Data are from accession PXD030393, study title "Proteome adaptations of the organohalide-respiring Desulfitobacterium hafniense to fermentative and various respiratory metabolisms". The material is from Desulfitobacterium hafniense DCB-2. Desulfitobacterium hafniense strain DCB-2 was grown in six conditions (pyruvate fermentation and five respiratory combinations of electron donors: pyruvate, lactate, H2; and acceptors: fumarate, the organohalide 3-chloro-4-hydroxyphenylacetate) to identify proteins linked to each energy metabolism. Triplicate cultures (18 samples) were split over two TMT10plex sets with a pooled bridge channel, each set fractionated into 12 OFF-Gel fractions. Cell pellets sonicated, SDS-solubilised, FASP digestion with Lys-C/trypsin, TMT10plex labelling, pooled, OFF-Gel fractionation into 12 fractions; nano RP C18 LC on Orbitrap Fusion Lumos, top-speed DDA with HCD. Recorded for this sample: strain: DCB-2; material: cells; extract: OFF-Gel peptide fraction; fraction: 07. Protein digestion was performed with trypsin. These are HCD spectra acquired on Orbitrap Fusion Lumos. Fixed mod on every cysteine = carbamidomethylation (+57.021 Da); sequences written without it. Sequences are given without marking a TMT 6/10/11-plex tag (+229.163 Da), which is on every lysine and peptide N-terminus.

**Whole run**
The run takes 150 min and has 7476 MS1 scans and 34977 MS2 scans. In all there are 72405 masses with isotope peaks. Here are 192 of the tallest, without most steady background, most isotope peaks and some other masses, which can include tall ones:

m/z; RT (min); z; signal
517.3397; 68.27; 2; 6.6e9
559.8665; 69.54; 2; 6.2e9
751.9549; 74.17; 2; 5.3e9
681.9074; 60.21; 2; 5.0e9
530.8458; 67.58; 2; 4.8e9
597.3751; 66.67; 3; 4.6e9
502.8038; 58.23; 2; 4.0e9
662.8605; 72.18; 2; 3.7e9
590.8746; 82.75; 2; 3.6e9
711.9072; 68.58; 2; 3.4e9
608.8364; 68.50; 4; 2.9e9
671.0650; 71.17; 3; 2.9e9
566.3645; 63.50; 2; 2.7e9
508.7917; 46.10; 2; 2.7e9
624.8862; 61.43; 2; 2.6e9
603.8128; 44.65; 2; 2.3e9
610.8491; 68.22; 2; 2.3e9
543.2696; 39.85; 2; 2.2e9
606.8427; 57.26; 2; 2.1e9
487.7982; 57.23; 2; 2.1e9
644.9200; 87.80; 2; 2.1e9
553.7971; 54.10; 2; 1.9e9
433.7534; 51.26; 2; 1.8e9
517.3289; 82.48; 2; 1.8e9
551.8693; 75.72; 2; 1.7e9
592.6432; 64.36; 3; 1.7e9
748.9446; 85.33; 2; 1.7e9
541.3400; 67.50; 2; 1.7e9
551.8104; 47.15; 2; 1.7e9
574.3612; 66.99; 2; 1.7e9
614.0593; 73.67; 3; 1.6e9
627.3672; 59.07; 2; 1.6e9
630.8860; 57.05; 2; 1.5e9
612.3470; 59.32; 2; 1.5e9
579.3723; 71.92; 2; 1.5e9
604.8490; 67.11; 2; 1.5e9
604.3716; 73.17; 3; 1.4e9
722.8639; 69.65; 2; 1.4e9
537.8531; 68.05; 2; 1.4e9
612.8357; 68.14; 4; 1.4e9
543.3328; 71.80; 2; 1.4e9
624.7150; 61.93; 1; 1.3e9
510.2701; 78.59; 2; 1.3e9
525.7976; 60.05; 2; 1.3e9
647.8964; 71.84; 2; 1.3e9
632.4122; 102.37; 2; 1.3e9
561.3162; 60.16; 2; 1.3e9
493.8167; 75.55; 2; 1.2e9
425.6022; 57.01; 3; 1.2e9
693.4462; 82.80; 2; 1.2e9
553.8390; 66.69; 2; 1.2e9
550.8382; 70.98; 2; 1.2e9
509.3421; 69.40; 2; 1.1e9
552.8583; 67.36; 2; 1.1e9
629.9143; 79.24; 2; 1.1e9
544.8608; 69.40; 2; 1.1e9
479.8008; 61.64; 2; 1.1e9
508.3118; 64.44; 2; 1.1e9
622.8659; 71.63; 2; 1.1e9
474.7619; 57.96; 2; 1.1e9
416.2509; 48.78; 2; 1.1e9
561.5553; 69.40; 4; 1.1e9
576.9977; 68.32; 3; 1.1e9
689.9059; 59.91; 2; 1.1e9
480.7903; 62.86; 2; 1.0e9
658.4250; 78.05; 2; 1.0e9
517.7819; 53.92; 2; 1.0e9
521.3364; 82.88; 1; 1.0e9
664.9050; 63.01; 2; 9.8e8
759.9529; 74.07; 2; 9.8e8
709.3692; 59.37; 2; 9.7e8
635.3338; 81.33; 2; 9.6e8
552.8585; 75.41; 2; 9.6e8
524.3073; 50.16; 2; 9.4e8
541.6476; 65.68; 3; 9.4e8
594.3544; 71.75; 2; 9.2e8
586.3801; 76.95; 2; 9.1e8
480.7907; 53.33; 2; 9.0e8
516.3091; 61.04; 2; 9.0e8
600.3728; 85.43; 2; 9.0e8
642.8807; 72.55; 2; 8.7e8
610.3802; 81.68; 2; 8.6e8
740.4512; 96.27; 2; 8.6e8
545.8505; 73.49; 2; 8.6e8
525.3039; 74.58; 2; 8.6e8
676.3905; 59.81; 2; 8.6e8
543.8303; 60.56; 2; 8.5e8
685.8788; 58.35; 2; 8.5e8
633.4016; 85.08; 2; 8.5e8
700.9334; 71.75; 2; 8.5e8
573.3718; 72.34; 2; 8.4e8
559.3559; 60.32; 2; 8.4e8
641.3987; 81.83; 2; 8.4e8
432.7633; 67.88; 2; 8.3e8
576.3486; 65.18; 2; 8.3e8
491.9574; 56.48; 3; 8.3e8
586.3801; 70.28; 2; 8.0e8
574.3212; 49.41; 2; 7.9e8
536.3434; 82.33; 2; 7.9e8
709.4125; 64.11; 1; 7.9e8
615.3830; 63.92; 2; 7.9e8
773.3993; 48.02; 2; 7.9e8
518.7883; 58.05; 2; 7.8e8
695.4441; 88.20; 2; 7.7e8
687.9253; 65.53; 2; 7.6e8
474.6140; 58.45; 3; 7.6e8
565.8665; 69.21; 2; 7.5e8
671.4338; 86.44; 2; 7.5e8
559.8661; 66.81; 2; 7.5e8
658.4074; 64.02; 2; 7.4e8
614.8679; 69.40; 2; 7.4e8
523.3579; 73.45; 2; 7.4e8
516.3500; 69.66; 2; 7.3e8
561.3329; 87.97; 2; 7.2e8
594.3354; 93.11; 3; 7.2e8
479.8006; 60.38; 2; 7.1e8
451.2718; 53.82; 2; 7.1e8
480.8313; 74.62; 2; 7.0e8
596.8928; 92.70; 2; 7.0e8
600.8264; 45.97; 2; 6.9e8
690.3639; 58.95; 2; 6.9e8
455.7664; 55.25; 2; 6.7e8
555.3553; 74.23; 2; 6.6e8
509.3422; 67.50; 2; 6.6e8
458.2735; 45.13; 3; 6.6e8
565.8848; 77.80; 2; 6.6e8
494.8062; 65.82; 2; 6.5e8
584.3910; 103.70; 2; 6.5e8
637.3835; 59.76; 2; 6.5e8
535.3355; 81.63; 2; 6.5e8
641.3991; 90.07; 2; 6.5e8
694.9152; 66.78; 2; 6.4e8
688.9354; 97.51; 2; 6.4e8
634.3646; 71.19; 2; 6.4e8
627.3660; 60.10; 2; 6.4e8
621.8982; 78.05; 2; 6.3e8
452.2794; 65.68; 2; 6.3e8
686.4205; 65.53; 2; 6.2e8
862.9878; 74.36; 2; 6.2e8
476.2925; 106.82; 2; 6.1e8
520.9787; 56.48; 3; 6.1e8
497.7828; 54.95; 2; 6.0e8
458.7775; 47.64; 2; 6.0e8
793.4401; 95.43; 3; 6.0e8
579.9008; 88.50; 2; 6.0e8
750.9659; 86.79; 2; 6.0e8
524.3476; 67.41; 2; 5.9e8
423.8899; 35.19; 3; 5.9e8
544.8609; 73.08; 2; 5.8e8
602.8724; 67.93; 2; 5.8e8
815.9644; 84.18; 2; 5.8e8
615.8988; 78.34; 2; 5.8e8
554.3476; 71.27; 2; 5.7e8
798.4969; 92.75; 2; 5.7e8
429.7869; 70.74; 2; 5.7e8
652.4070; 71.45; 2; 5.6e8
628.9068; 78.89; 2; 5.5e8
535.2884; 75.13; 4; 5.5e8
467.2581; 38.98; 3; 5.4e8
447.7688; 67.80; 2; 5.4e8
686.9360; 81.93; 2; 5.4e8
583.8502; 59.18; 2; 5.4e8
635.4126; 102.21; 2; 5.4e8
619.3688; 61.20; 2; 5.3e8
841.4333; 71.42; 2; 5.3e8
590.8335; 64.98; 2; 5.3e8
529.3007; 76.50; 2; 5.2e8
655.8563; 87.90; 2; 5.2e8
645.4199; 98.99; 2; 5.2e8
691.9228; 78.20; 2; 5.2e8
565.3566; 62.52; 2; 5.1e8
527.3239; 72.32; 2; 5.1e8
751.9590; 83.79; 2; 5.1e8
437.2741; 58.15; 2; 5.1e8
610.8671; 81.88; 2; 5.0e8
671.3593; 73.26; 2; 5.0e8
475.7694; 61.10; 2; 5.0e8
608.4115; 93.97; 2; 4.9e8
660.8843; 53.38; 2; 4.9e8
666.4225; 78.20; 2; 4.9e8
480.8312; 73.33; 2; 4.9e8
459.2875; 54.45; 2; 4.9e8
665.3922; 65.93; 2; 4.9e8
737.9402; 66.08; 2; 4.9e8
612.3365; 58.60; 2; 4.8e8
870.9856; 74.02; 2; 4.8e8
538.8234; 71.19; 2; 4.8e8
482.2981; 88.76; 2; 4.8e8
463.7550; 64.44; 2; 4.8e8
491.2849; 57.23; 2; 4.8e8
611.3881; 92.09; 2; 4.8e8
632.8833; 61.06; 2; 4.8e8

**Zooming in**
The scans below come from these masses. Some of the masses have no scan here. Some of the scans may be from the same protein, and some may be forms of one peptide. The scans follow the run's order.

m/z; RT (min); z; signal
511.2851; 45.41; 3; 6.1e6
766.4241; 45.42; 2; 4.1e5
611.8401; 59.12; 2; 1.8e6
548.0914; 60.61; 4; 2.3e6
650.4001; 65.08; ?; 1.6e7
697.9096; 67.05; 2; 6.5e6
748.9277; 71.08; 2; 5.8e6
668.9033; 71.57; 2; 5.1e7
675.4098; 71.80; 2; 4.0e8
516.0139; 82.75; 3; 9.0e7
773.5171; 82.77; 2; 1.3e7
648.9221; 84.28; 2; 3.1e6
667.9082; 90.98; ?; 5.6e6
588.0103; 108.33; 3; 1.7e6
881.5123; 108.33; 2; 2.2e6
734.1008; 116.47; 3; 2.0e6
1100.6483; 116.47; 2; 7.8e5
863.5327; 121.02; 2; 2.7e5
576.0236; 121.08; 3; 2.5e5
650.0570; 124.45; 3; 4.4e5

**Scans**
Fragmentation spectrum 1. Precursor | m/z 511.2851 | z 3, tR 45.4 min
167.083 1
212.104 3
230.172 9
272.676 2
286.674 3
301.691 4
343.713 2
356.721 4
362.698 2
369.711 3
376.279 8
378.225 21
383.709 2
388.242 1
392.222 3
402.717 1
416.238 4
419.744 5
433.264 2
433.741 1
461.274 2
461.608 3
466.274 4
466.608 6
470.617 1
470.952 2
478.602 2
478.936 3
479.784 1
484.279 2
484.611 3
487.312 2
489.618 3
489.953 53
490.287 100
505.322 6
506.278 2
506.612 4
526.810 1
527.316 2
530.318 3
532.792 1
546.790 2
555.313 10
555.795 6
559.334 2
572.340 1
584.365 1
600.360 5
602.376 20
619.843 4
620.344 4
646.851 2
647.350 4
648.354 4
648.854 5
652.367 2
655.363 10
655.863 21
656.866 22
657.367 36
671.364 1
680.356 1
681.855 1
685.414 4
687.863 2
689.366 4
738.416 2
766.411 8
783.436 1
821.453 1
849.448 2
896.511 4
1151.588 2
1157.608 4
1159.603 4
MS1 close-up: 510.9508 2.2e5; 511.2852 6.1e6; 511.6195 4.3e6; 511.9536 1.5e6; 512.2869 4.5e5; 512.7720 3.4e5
Peak identities: y(1) +K (376.279); y(2) +E (505.322); y(3) +P (602.376); y(3)++ (301.691); b(2) +GE (416.238); b(3) +R (572.340); b(3)++ (286.674); b(5) +PN (783.436); b(5)++ (392.222); y(2)-H2O (487.312); y(3)-H2O (584.365); y(4)-CH4SO (685.414); y(6)-CH4SO (896.511); b(3)-NH3 (555.313); b(4)-NH3 (652.367); b(5)-NH3 (766.411); b(5)-NH3++ (383.709); a(2) (388.242); parent-CH4SO+++ (489.953); cleaved tag (230.172)
Match: GERPNM[Oxidation]PEK (almost certain)
Protein: XkdN-like protein (Dhaf_4806, B8FZ49)

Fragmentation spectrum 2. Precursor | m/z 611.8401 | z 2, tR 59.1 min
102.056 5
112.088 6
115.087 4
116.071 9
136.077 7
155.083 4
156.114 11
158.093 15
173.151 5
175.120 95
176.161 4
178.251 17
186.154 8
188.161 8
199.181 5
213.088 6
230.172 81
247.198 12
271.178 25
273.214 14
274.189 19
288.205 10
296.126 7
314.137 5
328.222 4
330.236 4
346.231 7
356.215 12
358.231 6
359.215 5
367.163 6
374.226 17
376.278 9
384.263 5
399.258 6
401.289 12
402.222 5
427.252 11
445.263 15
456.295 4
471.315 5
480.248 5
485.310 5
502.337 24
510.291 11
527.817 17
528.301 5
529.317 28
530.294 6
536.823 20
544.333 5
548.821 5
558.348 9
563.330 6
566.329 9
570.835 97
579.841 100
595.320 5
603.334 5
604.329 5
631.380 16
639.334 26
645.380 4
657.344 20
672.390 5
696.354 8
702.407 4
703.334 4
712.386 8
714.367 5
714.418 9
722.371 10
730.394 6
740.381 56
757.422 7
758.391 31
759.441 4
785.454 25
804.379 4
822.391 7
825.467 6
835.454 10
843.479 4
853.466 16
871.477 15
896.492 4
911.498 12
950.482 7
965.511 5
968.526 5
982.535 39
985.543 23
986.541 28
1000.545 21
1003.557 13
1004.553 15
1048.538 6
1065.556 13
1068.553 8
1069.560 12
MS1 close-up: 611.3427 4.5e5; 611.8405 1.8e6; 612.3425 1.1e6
Peak identities: y(1) +R (175.120); y(2) +I (288.205); y(3) +I (401.289); y(4) +T (502.337); y(5) +E (631.380); b(1) +Q (358.231); b(5) (822.391); y(1)-NH3 (158.093); y(2)-NH3 (271.178); y(3)-NH3 (384.263); y(4)-NH3 (485.310); b(4)-H2O (703.334); b(5)-H2O (804.379); a(1) (330.236); Imm-E (102.056); Imm-R-NH3 (112.088); cleaved tag (230.172)
Match: QAM[Dioxidation]ETIIR (highly likely)
Protein: Mycofactocin maturase MftC (Dhaf_3352, B8G2M0)

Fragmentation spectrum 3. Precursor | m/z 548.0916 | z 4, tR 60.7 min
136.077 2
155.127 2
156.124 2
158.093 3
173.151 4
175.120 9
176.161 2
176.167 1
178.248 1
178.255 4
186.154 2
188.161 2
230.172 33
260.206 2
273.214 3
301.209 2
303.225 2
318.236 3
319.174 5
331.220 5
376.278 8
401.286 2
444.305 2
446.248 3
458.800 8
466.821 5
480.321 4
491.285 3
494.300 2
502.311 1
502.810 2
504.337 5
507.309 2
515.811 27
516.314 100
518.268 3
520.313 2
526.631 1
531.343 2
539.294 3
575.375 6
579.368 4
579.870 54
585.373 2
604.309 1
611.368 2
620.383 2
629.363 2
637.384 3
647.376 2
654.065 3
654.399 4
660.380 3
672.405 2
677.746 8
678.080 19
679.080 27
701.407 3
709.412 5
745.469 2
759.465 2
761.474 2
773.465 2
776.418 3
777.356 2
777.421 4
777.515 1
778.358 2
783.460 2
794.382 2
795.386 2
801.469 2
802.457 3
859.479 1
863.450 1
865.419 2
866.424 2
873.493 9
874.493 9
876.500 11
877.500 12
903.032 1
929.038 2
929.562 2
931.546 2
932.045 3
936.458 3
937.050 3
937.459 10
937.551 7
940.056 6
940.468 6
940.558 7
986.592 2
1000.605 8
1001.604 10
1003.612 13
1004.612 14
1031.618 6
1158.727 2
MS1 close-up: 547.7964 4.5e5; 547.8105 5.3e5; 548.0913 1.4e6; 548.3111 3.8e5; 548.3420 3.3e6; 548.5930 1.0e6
Peak identities: y(1) +K (376.278); y(2) +Q (504.337); y(3) +A (575.375); y(4)++ +K (466.821); y(5)++ +E (531.343); y(6) +P (1158.727); y(6)++ (579.870); y(7)++ +D (637.384); y(10)+++ +LKD (620.383); b(1) +T (331.220); b(2) +L (444.305); b(3)++ +K (401.286); b(4)++ +D (458.800); b(5) +D (1031.618); b(5)++ (516.314); b(7)++ +PE (629.363); b(5)-H2O++ (507.309); a(1) (303.225); internal LKDD (701.407); internal PEKAQ (783.460); cleaved tag (230.172)
Match: TLKDDPEKAQK (almost certain)
Protein: Mycofactocin maturase MftC (Dhaf_3352, B8G2M0)

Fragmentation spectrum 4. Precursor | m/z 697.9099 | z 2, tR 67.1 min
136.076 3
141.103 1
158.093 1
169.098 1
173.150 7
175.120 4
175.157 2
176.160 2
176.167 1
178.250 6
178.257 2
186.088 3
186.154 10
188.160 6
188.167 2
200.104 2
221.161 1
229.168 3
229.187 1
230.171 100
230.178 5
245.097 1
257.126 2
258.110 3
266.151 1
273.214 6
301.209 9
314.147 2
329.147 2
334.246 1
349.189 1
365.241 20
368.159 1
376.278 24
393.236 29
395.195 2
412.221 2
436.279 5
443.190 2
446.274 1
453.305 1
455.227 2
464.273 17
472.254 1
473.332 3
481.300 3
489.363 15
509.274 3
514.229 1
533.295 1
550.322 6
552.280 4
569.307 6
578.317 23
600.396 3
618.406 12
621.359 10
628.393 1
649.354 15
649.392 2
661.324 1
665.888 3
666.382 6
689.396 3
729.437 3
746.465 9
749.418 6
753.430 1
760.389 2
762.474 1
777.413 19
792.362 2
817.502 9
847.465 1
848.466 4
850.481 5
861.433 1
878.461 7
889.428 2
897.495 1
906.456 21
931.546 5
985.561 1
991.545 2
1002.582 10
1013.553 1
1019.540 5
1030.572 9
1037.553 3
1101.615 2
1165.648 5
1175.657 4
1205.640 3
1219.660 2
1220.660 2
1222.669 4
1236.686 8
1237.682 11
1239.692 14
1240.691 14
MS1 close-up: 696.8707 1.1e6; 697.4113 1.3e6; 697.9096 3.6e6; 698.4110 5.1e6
Peak identities: y(1) +K (376.278); y(2) +L (489.363); y(3) +Q[Deamidated] (618.406); y(4) +Q (746.465); y(5) +A (817.502); y(6) +N (931.546); y(7) +A (1002.582); b(1) +Y (393.236); b(2) +A (464.273); b(3) +N (578.317); b(4) +A (649.354); b(5) +Q (777.413); b(6) +Q[Deamidated] (906.456); b(7) +L (1019.540); y(3)-H2O (600.396); y(4)-NH3 (729.437); y(7)-NH3 (985.561); b(5)-NH3 (760.389); b(6)-NH3 (889.428); a(1) (365.241); a(2) (436.279); a(3) (550.322); a(4) (621.359); a(5) (749.418); a(6) (878.461); a(7) (991.545); parent-NH3++ (689.396); internal AN-CO (158.093); internal AN (186.088); internal AQ (200.104); internal ANA (257.126); internal QQ[Deamidated] (258.110); internal NAQ (314.147); internal AQQ[Deamidated] (329.147); internal NAQQ[Deamidated] (443.190); Imm-Y (136.076); cleaved tag (230.171)
Match: YANAQQ[Deamidated]LK (almost certain)
Protein: FAD linked oxidase domain protein (Dhaf_4383, B8FVI6)

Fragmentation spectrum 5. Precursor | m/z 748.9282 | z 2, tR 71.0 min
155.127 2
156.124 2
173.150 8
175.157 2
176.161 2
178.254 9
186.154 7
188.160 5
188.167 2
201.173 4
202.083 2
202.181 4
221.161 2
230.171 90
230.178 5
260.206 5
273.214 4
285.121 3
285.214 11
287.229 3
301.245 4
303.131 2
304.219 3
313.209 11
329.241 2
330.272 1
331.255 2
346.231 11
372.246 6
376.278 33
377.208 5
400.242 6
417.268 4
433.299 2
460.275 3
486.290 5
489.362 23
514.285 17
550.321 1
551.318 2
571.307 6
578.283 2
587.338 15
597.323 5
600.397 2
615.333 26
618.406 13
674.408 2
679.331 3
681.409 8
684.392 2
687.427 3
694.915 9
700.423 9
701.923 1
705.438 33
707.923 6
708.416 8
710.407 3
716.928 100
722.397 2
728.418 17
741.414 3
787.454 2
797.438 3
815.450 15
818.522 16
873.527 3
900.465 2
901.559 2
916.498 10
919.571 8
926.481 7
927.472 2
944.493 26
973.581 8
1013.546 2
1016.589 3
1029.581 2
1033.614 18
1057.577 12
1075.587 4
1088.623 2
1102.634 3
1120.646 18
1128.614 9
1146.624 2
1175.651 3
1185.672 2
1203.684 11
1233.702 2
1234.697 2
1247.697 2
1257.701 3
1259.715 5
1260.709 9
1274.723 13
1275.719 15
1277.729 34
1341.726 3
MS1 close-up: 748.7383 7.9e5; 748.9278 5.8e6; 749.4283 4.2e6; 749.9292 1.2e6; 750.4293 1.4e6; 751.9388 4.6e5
Peak identities: y(1) +K (376.278); y(2) +L (489.362); y(3) +E (618.406); y(4) +S (705.438); y(5) +I (818.522); y(6) +T (919.571); y(7) +N (1033.614); y(8) +S (1120.646); b(1) +M[Oxidation] (377.208); b(3) +SN (578.283); b(4) +T (679.331); y(3)-H2O (600.397); y(4)-H2O (687.427); y(6)-H2O (901.559); y(7)-NH3 (1016.589); y(8)-H2O (1102.634); b(2)-CH4SO (400.242); b(3)-CH4SO (514.285); b(4)-CH4SO (615.333); b(5)-CH4SO (728.418); b(6)-CH4SO (815.450); b(7)-CH4SO (944.493); b(8)-CH4SO (1057.577); parent-CH4SO++ (716.928); internal SNT-H2O (285.121); internal SNT (303.131); cleaved tag (230.171)
Match: M[Oxidation]SNTISELK (almost certain)
Protein: FAD linked oxidase domain protein (Dhaf_4383, B8FVI6)

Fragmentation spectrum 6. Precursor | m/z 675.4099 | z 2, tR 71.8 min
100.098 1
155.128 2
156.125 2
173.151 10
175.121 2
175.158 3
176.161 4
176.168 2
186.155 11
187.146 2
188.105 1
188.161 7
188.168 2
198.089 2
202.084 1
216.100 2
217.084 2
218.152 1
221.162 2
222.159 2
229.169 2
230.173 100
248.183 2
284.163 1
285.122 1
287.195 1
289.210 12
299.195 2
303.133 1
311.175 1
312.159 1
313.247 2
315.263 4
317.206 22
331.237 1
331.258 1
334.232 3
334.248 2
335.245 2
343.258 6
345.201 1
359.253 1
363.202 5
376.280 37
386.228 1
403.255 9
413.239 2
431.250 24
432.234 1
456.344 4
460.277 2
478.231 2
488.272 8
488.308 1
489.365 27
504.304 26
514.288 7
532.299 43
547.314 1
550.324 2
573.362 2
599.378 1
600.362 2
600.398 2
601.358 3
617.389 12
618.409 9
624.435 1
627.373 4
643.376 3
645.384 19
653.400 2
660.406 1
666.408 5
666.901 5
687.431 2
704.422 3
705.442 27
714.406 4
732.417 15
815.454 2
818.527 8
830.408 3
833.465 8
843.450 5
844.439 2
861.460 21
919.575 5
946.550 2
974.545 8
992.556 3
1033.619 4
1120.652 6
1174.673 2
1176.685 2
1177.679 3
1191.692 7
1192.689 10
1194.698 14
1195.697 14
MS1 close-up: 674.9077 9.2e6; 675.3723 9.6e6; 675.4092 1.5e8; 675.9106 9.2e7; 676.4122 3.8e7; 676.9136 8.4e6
Compared with scan 5, this peptide measures about 147.04 Da lighter. Recurring here: that scan's y(1), y(2), y(3), y(4), y(5), y(6) and y(7). Shifted by that mass: scan 5's b(3) to 431.250 (b(2) here), b(4) to 532.299 (b(3) here).
Peak identities: y(1) +K (376.280); y(2) +L (489.365); y(3) +E (618.409); y(4) +S (705.442); y(5) +I (818.527); y(6) +T (919.575); y(7) +N (1033.619); b(1) +S (317.206); b(2) +N (431.250); b(3) +T (532.299); b(4) +I (645.384); b(5) +S (732.417); b(6) +E (861.460); b(7) +L (974.545); y(1)-NH3 (359.253); y(3)-H2O (600.398); y(4)-H2O (687.431); b(2)-H2O (413.239); b(3)-H2O (514.288); b(4)-H2O (627.373); b(5)-H2O (714.406); b(6)-H2O (843.450); b(6)-NH3 (844.439); a(1) (289.210); a(2) (403.255); a(3) (504.304); a(4) (617.389); a(5) (704.422); a(6) (833.465); a(7) (946.550); parent-H2O++ (666.408); parent-NH3++ (666.901); internal NT-CO (188.105); internal NT-H2O (198.089); internal NT (216.100); internal SE (217.084); cleaved tag (230.173)
Match: SNTISELK (almost certain)
Protein: FAD linked oxidase domain protein (Dhaf_4383, B8FVI6)

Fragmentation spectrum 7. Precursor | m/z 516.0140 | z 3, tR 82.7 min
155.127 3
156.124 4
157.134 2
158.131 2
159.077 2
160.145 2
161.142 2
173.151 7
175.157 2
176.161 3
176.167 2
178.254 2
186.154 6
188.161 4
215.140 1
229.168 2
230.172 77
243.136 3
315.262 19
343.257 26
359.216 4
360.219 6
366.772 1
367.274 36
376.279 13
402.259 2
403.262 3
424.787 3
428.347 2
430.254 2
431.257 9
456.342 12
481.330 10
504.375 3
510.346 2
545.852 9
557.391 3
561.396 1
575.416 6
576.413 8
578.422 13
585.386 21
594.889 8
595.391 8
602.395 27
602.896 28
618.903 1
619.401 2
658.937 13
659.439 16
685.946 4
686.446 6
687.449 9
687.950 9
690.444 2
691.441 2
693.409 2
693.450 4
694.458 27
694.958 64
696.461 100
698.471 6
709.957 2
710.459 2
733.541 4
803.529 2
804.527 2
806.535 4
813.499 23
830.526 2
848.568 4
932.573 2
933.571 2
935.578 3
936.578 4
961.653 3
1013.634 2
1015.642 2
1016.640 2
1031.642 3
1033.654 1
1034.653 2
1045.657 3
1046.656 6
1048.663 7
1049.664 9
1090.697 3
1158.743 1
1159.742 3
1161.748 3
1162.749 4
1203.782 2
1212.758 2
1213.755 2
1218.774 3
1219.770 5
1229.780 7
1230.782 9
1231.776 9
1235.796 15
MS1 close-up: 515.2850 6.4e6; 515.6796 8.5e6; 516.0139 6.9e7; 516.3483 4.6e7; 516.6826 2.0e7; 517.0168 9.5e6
Peak identities: y(1) +K (376.279); y(2) +K (733.541); y(2)++ (367.274); y(3) +D (848.568); y(3)++ (424.787); y(4) +I (961.653); y(4)++ (481.330); y(5) +E (1090.697); y(5)++ (545.852); y(6) +L (1203.782); y(6)++ (602.395); b(1) +I (343.257); b(2) +L (456.342); b(3) +E (585.386); b(4) +I (698.471); b(5) +D (813.499); a(1) (315.262); a(2) (428.347); a(3) (557.391); cleaved tag (230.172); y(6)++ M+1 (602.896)
Match: ILEIDKK (almost certain)
Protein: FAD linked oxidase domain protein (Dhaf_4383, B8FVI6)

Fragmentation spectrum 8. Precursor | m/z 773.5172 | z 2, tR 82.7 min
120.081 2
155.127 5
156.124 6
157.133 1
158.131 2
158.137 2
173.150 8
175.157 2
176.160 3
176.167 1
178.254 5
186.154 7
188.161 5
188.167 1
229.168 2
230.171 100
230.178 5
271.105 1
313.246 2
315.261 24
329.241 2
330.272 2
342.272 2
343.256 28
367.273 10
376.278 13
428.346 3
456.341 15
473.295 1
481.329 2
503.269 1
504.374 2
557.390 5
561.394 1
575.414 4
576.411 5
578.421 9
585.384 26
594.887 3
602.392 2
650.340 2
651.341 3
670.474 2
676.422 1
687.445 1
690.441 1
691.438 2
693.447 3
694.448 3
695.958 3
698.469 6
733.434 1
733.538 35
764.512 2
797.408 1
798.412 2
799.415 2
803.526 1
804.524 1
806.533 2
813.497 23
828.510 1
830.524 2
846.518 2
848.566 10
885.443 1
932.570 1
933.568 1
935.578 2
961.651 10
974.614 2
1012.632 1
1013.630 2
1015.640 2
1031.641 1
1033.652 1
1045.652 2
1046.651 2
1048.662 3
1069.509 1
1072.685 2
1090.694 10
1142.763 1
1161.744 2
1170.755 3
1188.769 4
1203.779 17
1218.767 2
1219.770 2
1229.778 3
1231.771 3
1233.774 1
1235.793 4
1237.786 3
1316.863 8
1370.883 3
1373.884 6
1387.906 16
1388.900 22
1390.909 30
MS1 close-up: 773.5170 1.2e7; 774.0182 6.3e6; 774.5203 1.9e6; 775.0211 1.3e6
Same neutral mass as scan 7, at another charge and at about the same time. Shared peaks include scan 7's y(1), y(2), y(3), y(4), y(4)++, y(5), y(6) and y(6)++.
Peak identities: y(1) +K (376.278); y(2) +K (733.538); y(3) +D (848.566); y(4) +I (961.651); y(4)++ (481.329); y(5) +E (1090.694); y(6) +L (1203.779); y(6)++ (602.392); b(1) +I (343.256); b(2) +L (456.341); b(3) +E (585.384); b(4) +I (698.469); b(5) +D (813.497); b(6) +K (1170.755); y(5)-H2O (1072.685); a(1) (315.261); a(2) (428.346); a(3) (557.390); a(4) (670.474); a(6) (1142.763); parent-H2O++ (764.512); cleaved tag (230.171)
Match: ILEIDKK (almost certain)
Protein: FAD linked oxidase domain protein (Dhaf_4383, B8FVI6)

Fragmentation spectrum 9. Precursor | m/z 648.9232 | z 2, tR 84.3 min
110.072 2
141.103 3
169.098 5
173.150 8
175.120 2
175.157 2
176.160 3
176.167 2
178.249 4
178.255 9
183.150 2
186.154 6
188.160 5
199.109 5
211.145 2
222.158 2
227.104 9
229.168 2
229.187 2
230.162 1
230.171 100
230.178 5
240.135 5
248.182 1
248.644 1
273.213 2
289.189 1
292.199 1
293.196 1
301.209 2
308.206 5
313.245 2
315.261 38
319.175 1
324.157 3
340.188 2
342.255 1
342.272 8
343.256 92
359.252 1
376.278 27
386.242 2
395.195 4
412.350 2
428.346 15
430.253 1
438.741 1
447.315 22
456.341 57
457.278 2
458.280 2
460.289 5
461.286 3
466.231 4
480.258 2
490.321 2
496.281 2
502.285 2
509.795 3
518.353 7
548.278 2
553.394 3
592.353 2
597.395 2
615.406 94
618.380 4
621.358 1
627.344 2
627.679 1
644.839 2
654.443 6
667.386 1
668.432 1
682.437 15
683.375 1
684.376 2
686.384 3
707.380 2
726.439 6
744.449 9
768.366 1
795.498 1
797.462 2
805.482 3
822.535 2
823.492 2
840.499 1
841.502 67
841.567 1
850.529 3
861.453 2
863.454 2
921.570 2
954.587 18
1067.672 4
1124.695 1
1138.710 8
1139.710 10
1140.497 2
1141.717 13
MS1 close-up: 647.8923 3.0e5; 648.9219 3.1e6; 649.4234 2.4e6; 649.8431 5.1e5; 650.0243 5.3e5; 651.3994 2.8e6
Peak identities: y(1) +K (376.278); y(2) +A (447.315); y(3) +A (518.353); y(4) +P (615.406); y(4)++ (308.206); y(5) +Q[Deamidated] (744.449); y(6) +P (841.502); y(7) +L (954.587); b(1) +L (343.256); b(2) +L (456.341); b(3) +P (553.394); b(4) +Q[Deamidated] (682.437); b(6) +PA (850.529); b(7) +A (921.570); y(1)-NH3 (359.252); y(4)-H2O (597.395); a(1) (315.261); a(2) (428.346); a(4) (654.443); a(6) (822.535); internal PA-CO (141.103); internal PA (169.098); internal LP-CO (183.150); internal PQ[Deamidated]-CO (199.109); internal LP (211.145); internal PQ[Deamidated] (227.104); internal PAA (240.135); internal PQ[Deamidated]P (324.157); internal LPQ[Deamidated] (340.188); internal PQ[Deamidated]PA (395.195); internal PQ[Deamidated]PAA (466.231); cleaved tag (230.171)
Match: LLPQ[Deamidated]PAAK (almost certain)
Protein: FAD linked oxidase domain protein (Dhaf_4383, B8FVI6)

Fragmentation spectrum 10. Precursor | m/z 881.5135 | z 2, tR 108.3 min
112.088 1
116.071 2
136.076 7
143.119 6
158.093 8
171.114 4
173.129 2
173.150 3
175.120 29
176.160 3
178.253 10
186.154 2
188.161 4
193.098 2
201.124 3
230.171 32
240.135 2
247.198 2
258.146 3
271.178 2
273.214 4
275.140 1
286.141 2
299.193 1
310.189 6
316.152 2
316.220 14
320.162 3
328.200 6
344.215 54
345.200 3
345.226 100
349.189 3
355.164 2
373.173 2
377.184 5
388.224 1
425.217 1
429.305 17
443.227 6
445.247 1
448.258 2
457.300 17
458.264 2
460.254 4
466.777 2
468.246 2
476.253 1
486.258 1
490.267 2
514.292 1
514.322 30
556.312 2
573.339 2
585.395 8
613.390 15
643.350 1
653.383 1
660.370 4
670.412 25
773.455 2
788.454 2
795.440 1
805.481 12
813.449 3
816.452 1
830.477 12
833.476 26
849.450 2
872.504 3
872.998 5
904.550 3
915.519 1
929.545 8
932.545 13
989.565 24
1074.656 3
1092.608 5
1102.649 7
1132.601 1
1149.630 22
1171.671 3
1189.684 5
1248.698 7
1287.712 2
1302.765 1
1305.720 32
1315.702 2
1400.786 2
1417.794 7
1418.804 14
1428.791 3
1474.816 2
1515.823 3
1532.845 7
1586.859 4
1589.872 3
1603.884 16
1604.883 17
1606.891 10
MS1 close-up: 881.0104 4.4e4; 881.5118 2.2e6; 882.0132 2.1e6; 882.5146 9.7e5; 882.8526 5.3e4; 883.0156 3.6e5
Peak identities: y(1) +R (175.120); y(3) +GL (345.226); y(4) +D (460.254); y(5) +L (573.339); y(6) +S (660.370); y(7) +I (773.455); y(8) +G (830.477); y(9) +V (929.545); y(10) +Y (1092.608); y(11) +G (1149.630); y(12) +V (1248.698); y(13) +G (1305.720); y(14) +I (1418.804); b(1) +N (344.215); b(2) +I (457.300); b(3) +G (514.322); b(4) +V (613.390); b(5) +G (670.412); b(6) +Y (833.476); b(7) +V (932.545); b(8) +G (989.565); b(9) +I (1102.649); b(10) +S (1189.684); b(11) +L (1302.765); b(12) +D (1417.794); b(13) +G (1474.816); y(1)-NH3 (158.093); y(2)-NH3 (271.178); y(3)-NH3 (328.200); y(4)-NH3 (443.227); y(5)-NH3 (556.312); y(6)-NH3 (643.350); y(8)-NH3 (813.449); y(11)-NH3 (1132.601); y(13)-H2O (1287.712); b(5)-NH3 (653.383); b(6)-NH3 (816.452); b(7)-NH3 (915.519); b(10)-H2O (1171.671); a(1) (316.220); a(2) (429.305); a(4) (585.395); a(6) (805.481); a(7) (904.550); a(9) (1074.656); parent-H2O++ (872.504); parent-NH3++ (872.998); internal IG-CO (143.119); internal IG (171.114); internal IS-CO (173.129); internal IS (201.124); internal GIS-H2O (240.135); internal GIS (258.146); internal LDG (286.141); internal SLD (316.152); internal VGY (320.162); internal SLDG (373.173); internal GVGY (377.184); Imm-R-NH3 (112.088); Imm-Y (136.076); cleaved tag (230.171)
Match: NIGVGYVGISLDGLR (almost certain)
Protein: Mycofactocin maturase MftC (Dhaf_3352, B8G2M0)

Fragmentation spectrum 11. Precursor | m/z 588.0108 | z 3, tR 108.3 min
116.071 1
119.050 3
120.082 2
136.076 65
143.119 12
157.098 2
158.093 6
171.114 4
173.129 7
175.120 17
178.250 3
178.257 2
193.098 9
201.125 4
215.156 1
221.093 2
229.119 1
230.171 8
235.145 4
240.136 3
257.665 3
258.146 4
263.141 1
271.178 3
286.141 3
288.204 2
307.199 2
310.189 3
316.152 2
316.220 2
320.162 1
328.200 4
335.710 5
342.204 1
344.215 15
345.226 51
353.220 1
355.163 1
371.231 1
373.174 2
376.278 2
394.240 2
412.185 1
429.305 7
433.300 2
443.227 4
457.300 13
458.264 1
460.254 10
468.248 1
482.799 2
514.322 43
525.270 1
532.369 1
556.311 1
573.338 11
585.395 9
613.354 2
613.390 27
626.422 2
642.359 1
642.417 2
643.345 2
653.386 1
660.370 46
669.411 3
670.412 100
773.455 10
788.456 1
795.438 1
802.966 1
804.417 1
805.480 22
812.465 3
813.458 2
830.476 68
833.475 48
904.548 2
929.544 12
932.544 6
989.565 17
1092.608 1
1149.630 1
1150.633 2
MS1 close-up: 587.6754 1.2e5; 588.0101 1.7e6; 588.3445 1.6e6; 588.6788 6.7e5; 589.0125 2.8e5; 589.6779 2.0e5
Same neutral mass as scan 10, in a different charge state and at about the same time. Shared peaks include that scan's y(4), y(5), y(6), y(7), y(8), y(9), y(10) and y(11).
Peak identities: y(1) +R (175.120); y(2) +L (288.204); y(3) +G (345.226); y(4) +D (460.254); y(5) +L (573.338); y(6) +S (660.370); y(7) +I (773.455); y(8) +G (830.476); y(9) +V (929.544); y(10) +Y (1092.608); y(11) +G (1149.630); b(1) +N (344.215); b(2) +I (457.300); b(3) +G (514.322); b(4) +V (613.390); b(5) +G (670.412); b(6) +Y (833.475); b(7) +V (932.544); b(8) +G (989.565); y(1)-NH3 (158.093); y(2)-NH3 (271.178); y(3)-NH3 (328.200); y(4)-NH3 (443.227); y(5)-NH3 (556.311); y(6)-H2O (642.359); y(6)-NH3 (643.345); y(8)-H2O (812.465); y(8)-NH3 (813.458); b(5)-NH3 (653.386); a(1) (316.220); a(2) (429.305); a(4) (585.395); a(5) (642.417); a(6) (805.480); a(7) (904.548); internal IG-CO (143.119); internal GV (157.098); internal IG (171.114); internal IS-CO (173.129); internal GY-CO (193.098); internal IS (201.125); internal GY (221.093); internal LD (229.119); internal YV-CO (235.145); internal GIS-H2O (240.136); internal GIS (258.146); internal YV (263.141); internal LDG (286.141); internal SLD (316.152); internal VGY (320.162); internal GISL (371.231); internal SLDG (373.174); Imm-Y (136.076); cleaved tag (230.171); y(11) M+1 (1150.633)
Match: NIGVGYVGISLDGLR (almost certain)
Protein: Mycofactocin maturase MftC (Dhaf_3352, B8G2M0)

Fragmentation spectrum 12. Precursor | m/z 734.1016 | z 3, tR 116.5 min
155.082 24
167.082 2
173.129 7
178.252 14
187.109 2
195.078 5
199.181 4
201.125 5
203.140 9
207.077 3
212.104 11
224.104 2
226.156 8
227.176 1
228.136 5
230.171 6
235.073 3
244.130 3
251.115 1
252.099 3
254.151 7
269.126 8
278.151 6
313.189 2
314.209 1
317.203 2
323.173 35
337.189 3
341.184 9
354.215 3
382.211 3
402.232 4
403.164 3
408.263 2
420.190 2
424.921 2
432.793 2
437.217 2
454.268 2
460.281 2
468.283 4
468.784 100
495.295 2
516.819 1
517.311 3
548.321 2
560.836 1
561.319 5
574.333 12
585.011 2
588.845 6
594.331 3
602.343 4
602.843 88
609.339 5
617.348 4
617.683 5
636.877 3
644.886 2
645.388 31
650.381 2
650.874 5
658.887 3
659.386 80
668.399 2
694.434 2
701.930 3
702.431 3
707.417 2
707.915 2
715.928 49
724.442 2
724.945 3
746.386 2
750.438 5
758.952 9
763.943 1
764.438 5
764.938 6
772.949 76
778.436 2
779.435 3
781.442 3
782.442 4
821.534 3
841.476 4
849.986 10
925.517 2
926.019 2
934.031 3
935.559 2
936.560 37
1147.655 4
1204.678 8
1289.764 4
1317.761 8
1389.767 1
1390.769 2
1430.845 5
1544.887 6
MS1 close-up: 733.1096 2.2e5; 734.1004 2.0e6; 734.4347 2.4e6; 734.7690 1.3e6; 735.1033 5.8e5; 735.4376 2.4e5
Peak identities: y(2) +LA (203.140); b(1) +S (317.203); b(3) +KF (821.534); b(4) +D (936.560); b(4)++ (468.784); b(5)++ +P (517.311); b(6) +N (1147.655); b(6)++ (574.333); b(7) +G (1204.678); b(7)++ (602.843); b(8) +I (1317.761); b(8)++ (659.386); b(9) +L (1430.845); b(9)++ (715.928); b(10) +N (1544.887); b(10)++ (772.949); b(12)++ +PG (849.986); b(7)-NH3++ (594.331); b(8)-H2O++ (650.381); b(8)-NH3++ (650.874); b(9)-NH3++ (707.417); b(10)-H2O++ (763.943); b(10)-NH3++ (764.438); b(12)-NH3++ (841.476); b(14)-H2O++ (934.031); a(8) (1289.764); internal PG (155.082); internal SL-CO (173.129); internal VS (187.109); internal IL-CO (199.181); internal SL (201.125); internal PN (212.104); internal IL (227.176); internal LN (228.136); internal GVS (244.130); internal PGV (254.151); internal PNG (269.126); internal SLL (314.209); internal PGVS (341.184); internal PNGI (382.211); internal PGVSL (454.268); internal PNGIL (495.295); internal PNGILN (609.339); cleaved tag (230.171); b(9)-NH3++ M+1 (707.915); b(10)-NH3++ M+1 (764.938)
Match: SKFDPNGILNPGVSLLA (almost certain)
Protein: FAD linked oxidase domain protein (Dhaf_4383, B8FVI6)

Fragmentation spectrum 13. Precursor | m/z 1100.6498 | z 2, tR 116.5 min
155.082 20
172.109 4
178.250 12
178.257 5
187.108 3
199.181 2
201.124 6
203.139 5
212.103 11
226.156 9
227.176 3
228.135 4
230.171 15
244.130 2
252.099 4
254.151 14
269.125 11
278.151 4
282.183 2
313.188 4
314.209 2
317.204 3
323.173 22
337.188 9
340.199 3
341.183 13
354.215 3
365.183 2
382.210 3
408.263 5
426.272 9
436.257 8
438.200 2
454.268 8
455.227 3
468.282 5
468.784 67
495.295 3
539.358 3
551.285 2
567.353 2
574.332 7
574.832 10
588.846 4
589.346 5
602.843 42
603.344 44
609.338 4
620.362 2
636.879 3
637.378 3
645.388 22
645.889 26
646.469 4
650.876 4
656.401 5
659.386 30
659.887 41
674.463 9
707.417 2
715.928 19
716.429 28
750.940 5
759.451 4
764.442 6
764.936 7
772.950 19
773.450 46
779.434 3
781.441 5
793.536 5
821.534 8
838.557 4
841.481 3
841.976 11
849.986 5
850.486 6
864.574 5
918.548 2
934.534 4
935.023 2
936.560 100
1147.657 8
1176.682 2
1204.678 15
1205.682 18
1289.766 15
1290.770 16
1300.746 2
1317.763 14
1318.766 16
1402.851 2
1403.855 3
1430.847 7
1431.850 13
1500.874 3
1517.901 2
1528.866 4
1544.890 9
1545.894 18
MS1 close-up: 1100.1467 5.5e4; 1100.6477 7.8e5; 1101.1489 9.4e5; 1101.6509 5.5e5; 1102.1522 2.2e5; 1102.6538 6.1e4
Same neutral mass as scan 12, in a different charge state and at about the same time. Recurring here: that scan's b(8), b(8)++, b(9), b(9)++, b(10), b(10)++, b(12)++ and y(2).
Peak identities: y(2) +LA (203.139); y(7) (656.401); b(1) +S (317.204); b(2) +K (674.463); b(3) +F (821.534); b(4) +D (936.560); b(6) +PN (1147.657); b(7) +G (1204.678); b(8) +I (1317.763); b(8)++ (659.386); b(9) +L (1430.847); b(9)++ (715.928); b(10) +N (1544.890); b(10)++ (772.950); b(12)++ +PG (849.986); b(4)-H2O (918.548); b(8)-NH3 (1300.746); b(8)-NH3++ (650.876); b(9)-NH3++ (707.417); b(10)-NH3++ (764.442); b(12)-NH3++ (841.481); a(2) (646.469); a(3) (793.536); a(7) (1176.682); a(8) (1289.766); a(9) (1402.851); internal GVS (244.130); internal PGV (254.151); internal PNG (269.125); internal SLL (314.209); internal PGVS (341.183); internal PNGI (382.210); internal PGVSL (454.268); internal PNGIL (495.295); internal PGVSLL (567.353); internal PNGILN (609.338); internal KFD (620.362); cleaved tag (230.171); b(8)++ M+1 (659.887); b(9)++ M+1 (716.429); b(10)-NH3++ M+1 (764.936); b(12)++ M+1 (850.486); b(7) M+1 (1205.682); a(8) M+1 (1290.770); b(8) M+1 (1318.766); a(9) M+1 (1403.855)
Match: SKFDPNGILNPGVSLLA (almost certain)
Protein: FAD linked oxidase domain protein (Dhaf_4383, B8FVI6)

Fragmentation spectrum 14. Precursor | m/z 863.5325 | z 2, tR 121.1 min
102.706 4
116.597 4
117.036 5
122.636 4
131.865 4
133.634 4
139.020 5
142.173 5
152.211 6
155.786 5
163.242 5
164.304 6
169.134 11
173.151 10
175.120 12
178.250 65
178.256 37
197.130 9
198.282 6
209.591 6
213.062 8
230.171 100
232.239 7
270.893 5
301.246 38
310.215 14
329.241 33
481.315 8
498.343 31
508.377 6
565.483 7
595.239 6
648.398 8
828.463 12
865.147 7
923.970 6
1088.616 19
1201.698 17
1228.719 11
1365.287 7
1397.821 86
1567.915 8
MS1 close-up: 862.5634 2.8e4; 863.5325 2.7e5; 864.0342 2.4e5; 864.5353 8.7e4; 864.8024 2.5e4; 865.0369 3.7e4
Peak identities: y(1) +R (175.120); y(4) +PLI (498.343); y(8) (828.463); y(10) +LF (1088.616); y(11) +L (1201.698); y(13) +PV (1397.821); b(1) +V (329.241); b(10) (1228.719); y(4)-NH3 (481.315); a(1) (301.246); internal PV-CO (169.134); internal PV (197.130); internal PVL (310.215); cleaved tag (230.171)
Match: VPVLLFSGGEPLIR (highly likely)
Protein: Mycofactocin maturase MftC (Dhaf_3352, B8G2M0)

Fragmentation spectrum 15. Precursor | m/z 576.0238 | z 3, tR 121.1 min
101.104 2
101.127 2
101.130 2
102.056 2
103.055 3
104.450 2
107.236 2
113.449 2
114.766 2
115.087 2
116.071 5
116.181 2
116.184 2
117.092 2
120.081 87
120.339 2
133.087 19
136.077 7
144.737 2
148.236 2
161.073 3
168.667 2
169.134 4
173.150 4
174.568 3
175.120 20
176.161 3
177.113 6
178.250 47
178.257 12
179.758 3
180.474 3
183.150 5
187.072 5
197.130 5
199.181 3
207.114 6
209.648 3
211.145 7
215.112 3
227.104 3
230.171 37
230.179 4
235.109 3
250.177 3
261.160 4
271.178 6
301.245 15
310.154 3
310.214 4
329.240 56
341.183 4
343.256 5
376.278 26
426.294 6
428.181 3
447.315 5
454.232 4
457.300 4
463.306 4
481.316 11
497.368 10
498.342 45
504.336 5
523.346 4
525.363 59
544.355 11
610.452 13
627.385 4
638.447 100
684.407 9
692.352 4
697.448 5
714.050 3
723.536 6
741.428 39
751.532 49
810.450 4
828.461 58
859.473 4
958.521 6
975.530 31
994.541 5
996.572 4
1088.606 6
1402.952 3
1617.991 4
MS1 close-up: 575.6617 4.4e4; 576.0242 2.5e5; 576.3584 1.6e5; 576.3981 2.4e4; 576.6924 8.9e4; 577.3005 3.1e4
The same neutral mass as scan 14, in a different charge state and at about the same time. Recurring here: scan 14's b(1), y(1), y(4), y(8) and y(10).
Peak identities: y(1) +R (175.120); y(4) +PLI (498.342); y(5) +E (627.385); y(6) +G (684.407); y(7) +G (741.428); y(8) +S (828.461); y(9) +F (975.530); y(10) +L (1088.606); b(1) +V (329.240); b(2) +P (426.294); b(3) +V (525.363); b(4) +L (638.447); b(5) +L (751.532); y(2)-NH3 (271.178); y(4)-NH3 (481.316); y(8)-H2O (810.450); a(1) (301.245); a(3) (497.368); a(4) (610.452); a(5) (723.536); internal PV-CO (169.134); internal PL-CO (183.150); internal GE (187.072); internal PV (197.130); internal FS-CO (207.114); internal PL (211.145); internal EP (227.104); internal FS (235.109); internal LF (261.160); internal PVL (310.214); Imm-E (102.056); Imm-F (120.081); cleaved tag (230.171)
Match: VPVLLFSGGEPLIR (almost certain)
Protein: Mycofactocin maturase MftC (Dhaf_3352, B8G2M0)

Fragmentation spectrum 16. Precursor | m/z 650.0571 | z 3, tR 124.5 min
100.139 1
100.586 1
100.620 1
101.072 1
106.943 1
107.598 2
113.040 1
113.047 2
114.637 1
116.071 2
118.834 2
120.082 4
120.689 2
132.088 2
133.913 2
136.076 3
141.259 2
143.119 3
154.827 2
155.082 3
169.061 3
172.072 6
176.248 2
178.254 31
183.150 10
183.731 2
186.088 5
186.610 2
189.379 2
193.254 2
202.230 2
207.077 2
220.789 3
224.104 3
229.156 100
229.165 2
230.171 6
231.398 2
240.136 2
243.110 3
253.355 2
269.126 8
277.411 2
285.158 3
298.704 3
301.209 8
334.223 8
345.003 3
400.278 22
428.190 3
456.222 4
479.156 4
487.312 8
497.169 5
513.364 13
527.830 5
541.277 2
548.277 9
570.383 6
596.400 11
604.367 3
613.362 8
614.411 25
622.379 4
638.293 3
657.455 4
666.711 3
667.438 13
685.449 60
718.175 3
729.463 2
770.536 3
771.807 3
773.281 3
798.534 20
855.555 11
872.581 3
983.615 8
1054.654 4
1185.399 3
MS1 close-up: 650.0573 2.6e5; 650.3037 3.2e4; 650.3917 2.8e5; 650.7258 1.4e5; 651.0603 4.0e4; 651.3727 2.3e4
Peak identities: none
Match: unidentified

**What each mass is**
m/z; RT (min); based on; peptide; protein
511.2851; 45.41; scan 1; GERPNM[Oxidation]PEK; XkdN-like protein (B8FZ49)
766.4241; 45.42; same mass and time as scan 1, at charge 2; GERPNM[Oxidation]PEK; XkdN-like protein (B8FZ49)
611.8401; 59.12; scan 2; QAM[Dioxidation]ETIIR; Mycofactocin maturase MftC (B8G2M0)
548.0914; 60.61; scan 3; TLKDDPEKAQK; Mycofactocin maturase MftC (B8G2M0)
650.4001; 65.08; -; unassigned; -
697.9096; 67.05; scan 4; YANAQQ[Deamidated]LK; FAD linked oxidase domain protein (B8FVI6)
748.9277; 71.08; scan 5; M[Oxidation]SNTISELK; FAD linked oxidase domain protein (B8FVI6)
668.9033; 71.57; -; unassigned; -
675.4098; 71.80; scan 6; SNTISELK; FAD linked oxidase domain protein (B8FVI6)
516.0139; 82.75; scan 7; ILEIDKK; FAD linked oxidase domain protein (B8FVI6)
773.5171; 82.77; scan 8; ILEIDKK; FAD linked oxidase domain protein (B8FVI6)
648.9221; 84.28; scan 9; LLPQ[Deamidated]PAAK; FAD linked oxidase domain protein (B8FVI6)
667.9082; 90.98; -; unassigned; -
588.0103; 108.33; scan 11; NIGVGYVGISLDGLR; Mycofactocin maturase MftC (B8G2M0)
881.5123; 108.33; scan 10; NIGVGYVGISLDGLR; Mycofactocin maturase MftC (B8G2M0)
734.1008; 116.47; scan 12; SKFDPNGILNPGVSLLA; FAD linked oxidase domain protein (B8FVI6)
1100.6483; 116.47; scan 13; SKFDPNGILNPGVSLLA; FAD linked oxidase domain protein (B8FVI6)
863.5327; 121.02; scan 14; VPVLLFSGGEPLIR; Mycofactocin maturase MftC (B8G2M0)
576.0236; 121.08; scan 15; VPVLLFSGGEPLIR; Mycofactocin maturase MftC (B8G2M0)
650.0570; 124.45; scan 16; unassigned; -

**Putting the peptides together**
- Scans 2, 3, 10, 11, 14 and 15: 4 peptides of Mycofactocin maturase MftC (Dhaf_3352, B8G2M0). These scans cover residues 84-97, 133-147, 232-239 and 269-279 of its 391 residues.
- Scans 4, 5, 6, 7, 8, 9, 12 and 13: 6 peptides of FAD linked oxidase domain protein (Dhaf_4383, B8FVI6). These scans cover residues 1-9, 52-59, 86-92, 202-209 and 414-430 of its 430 residues.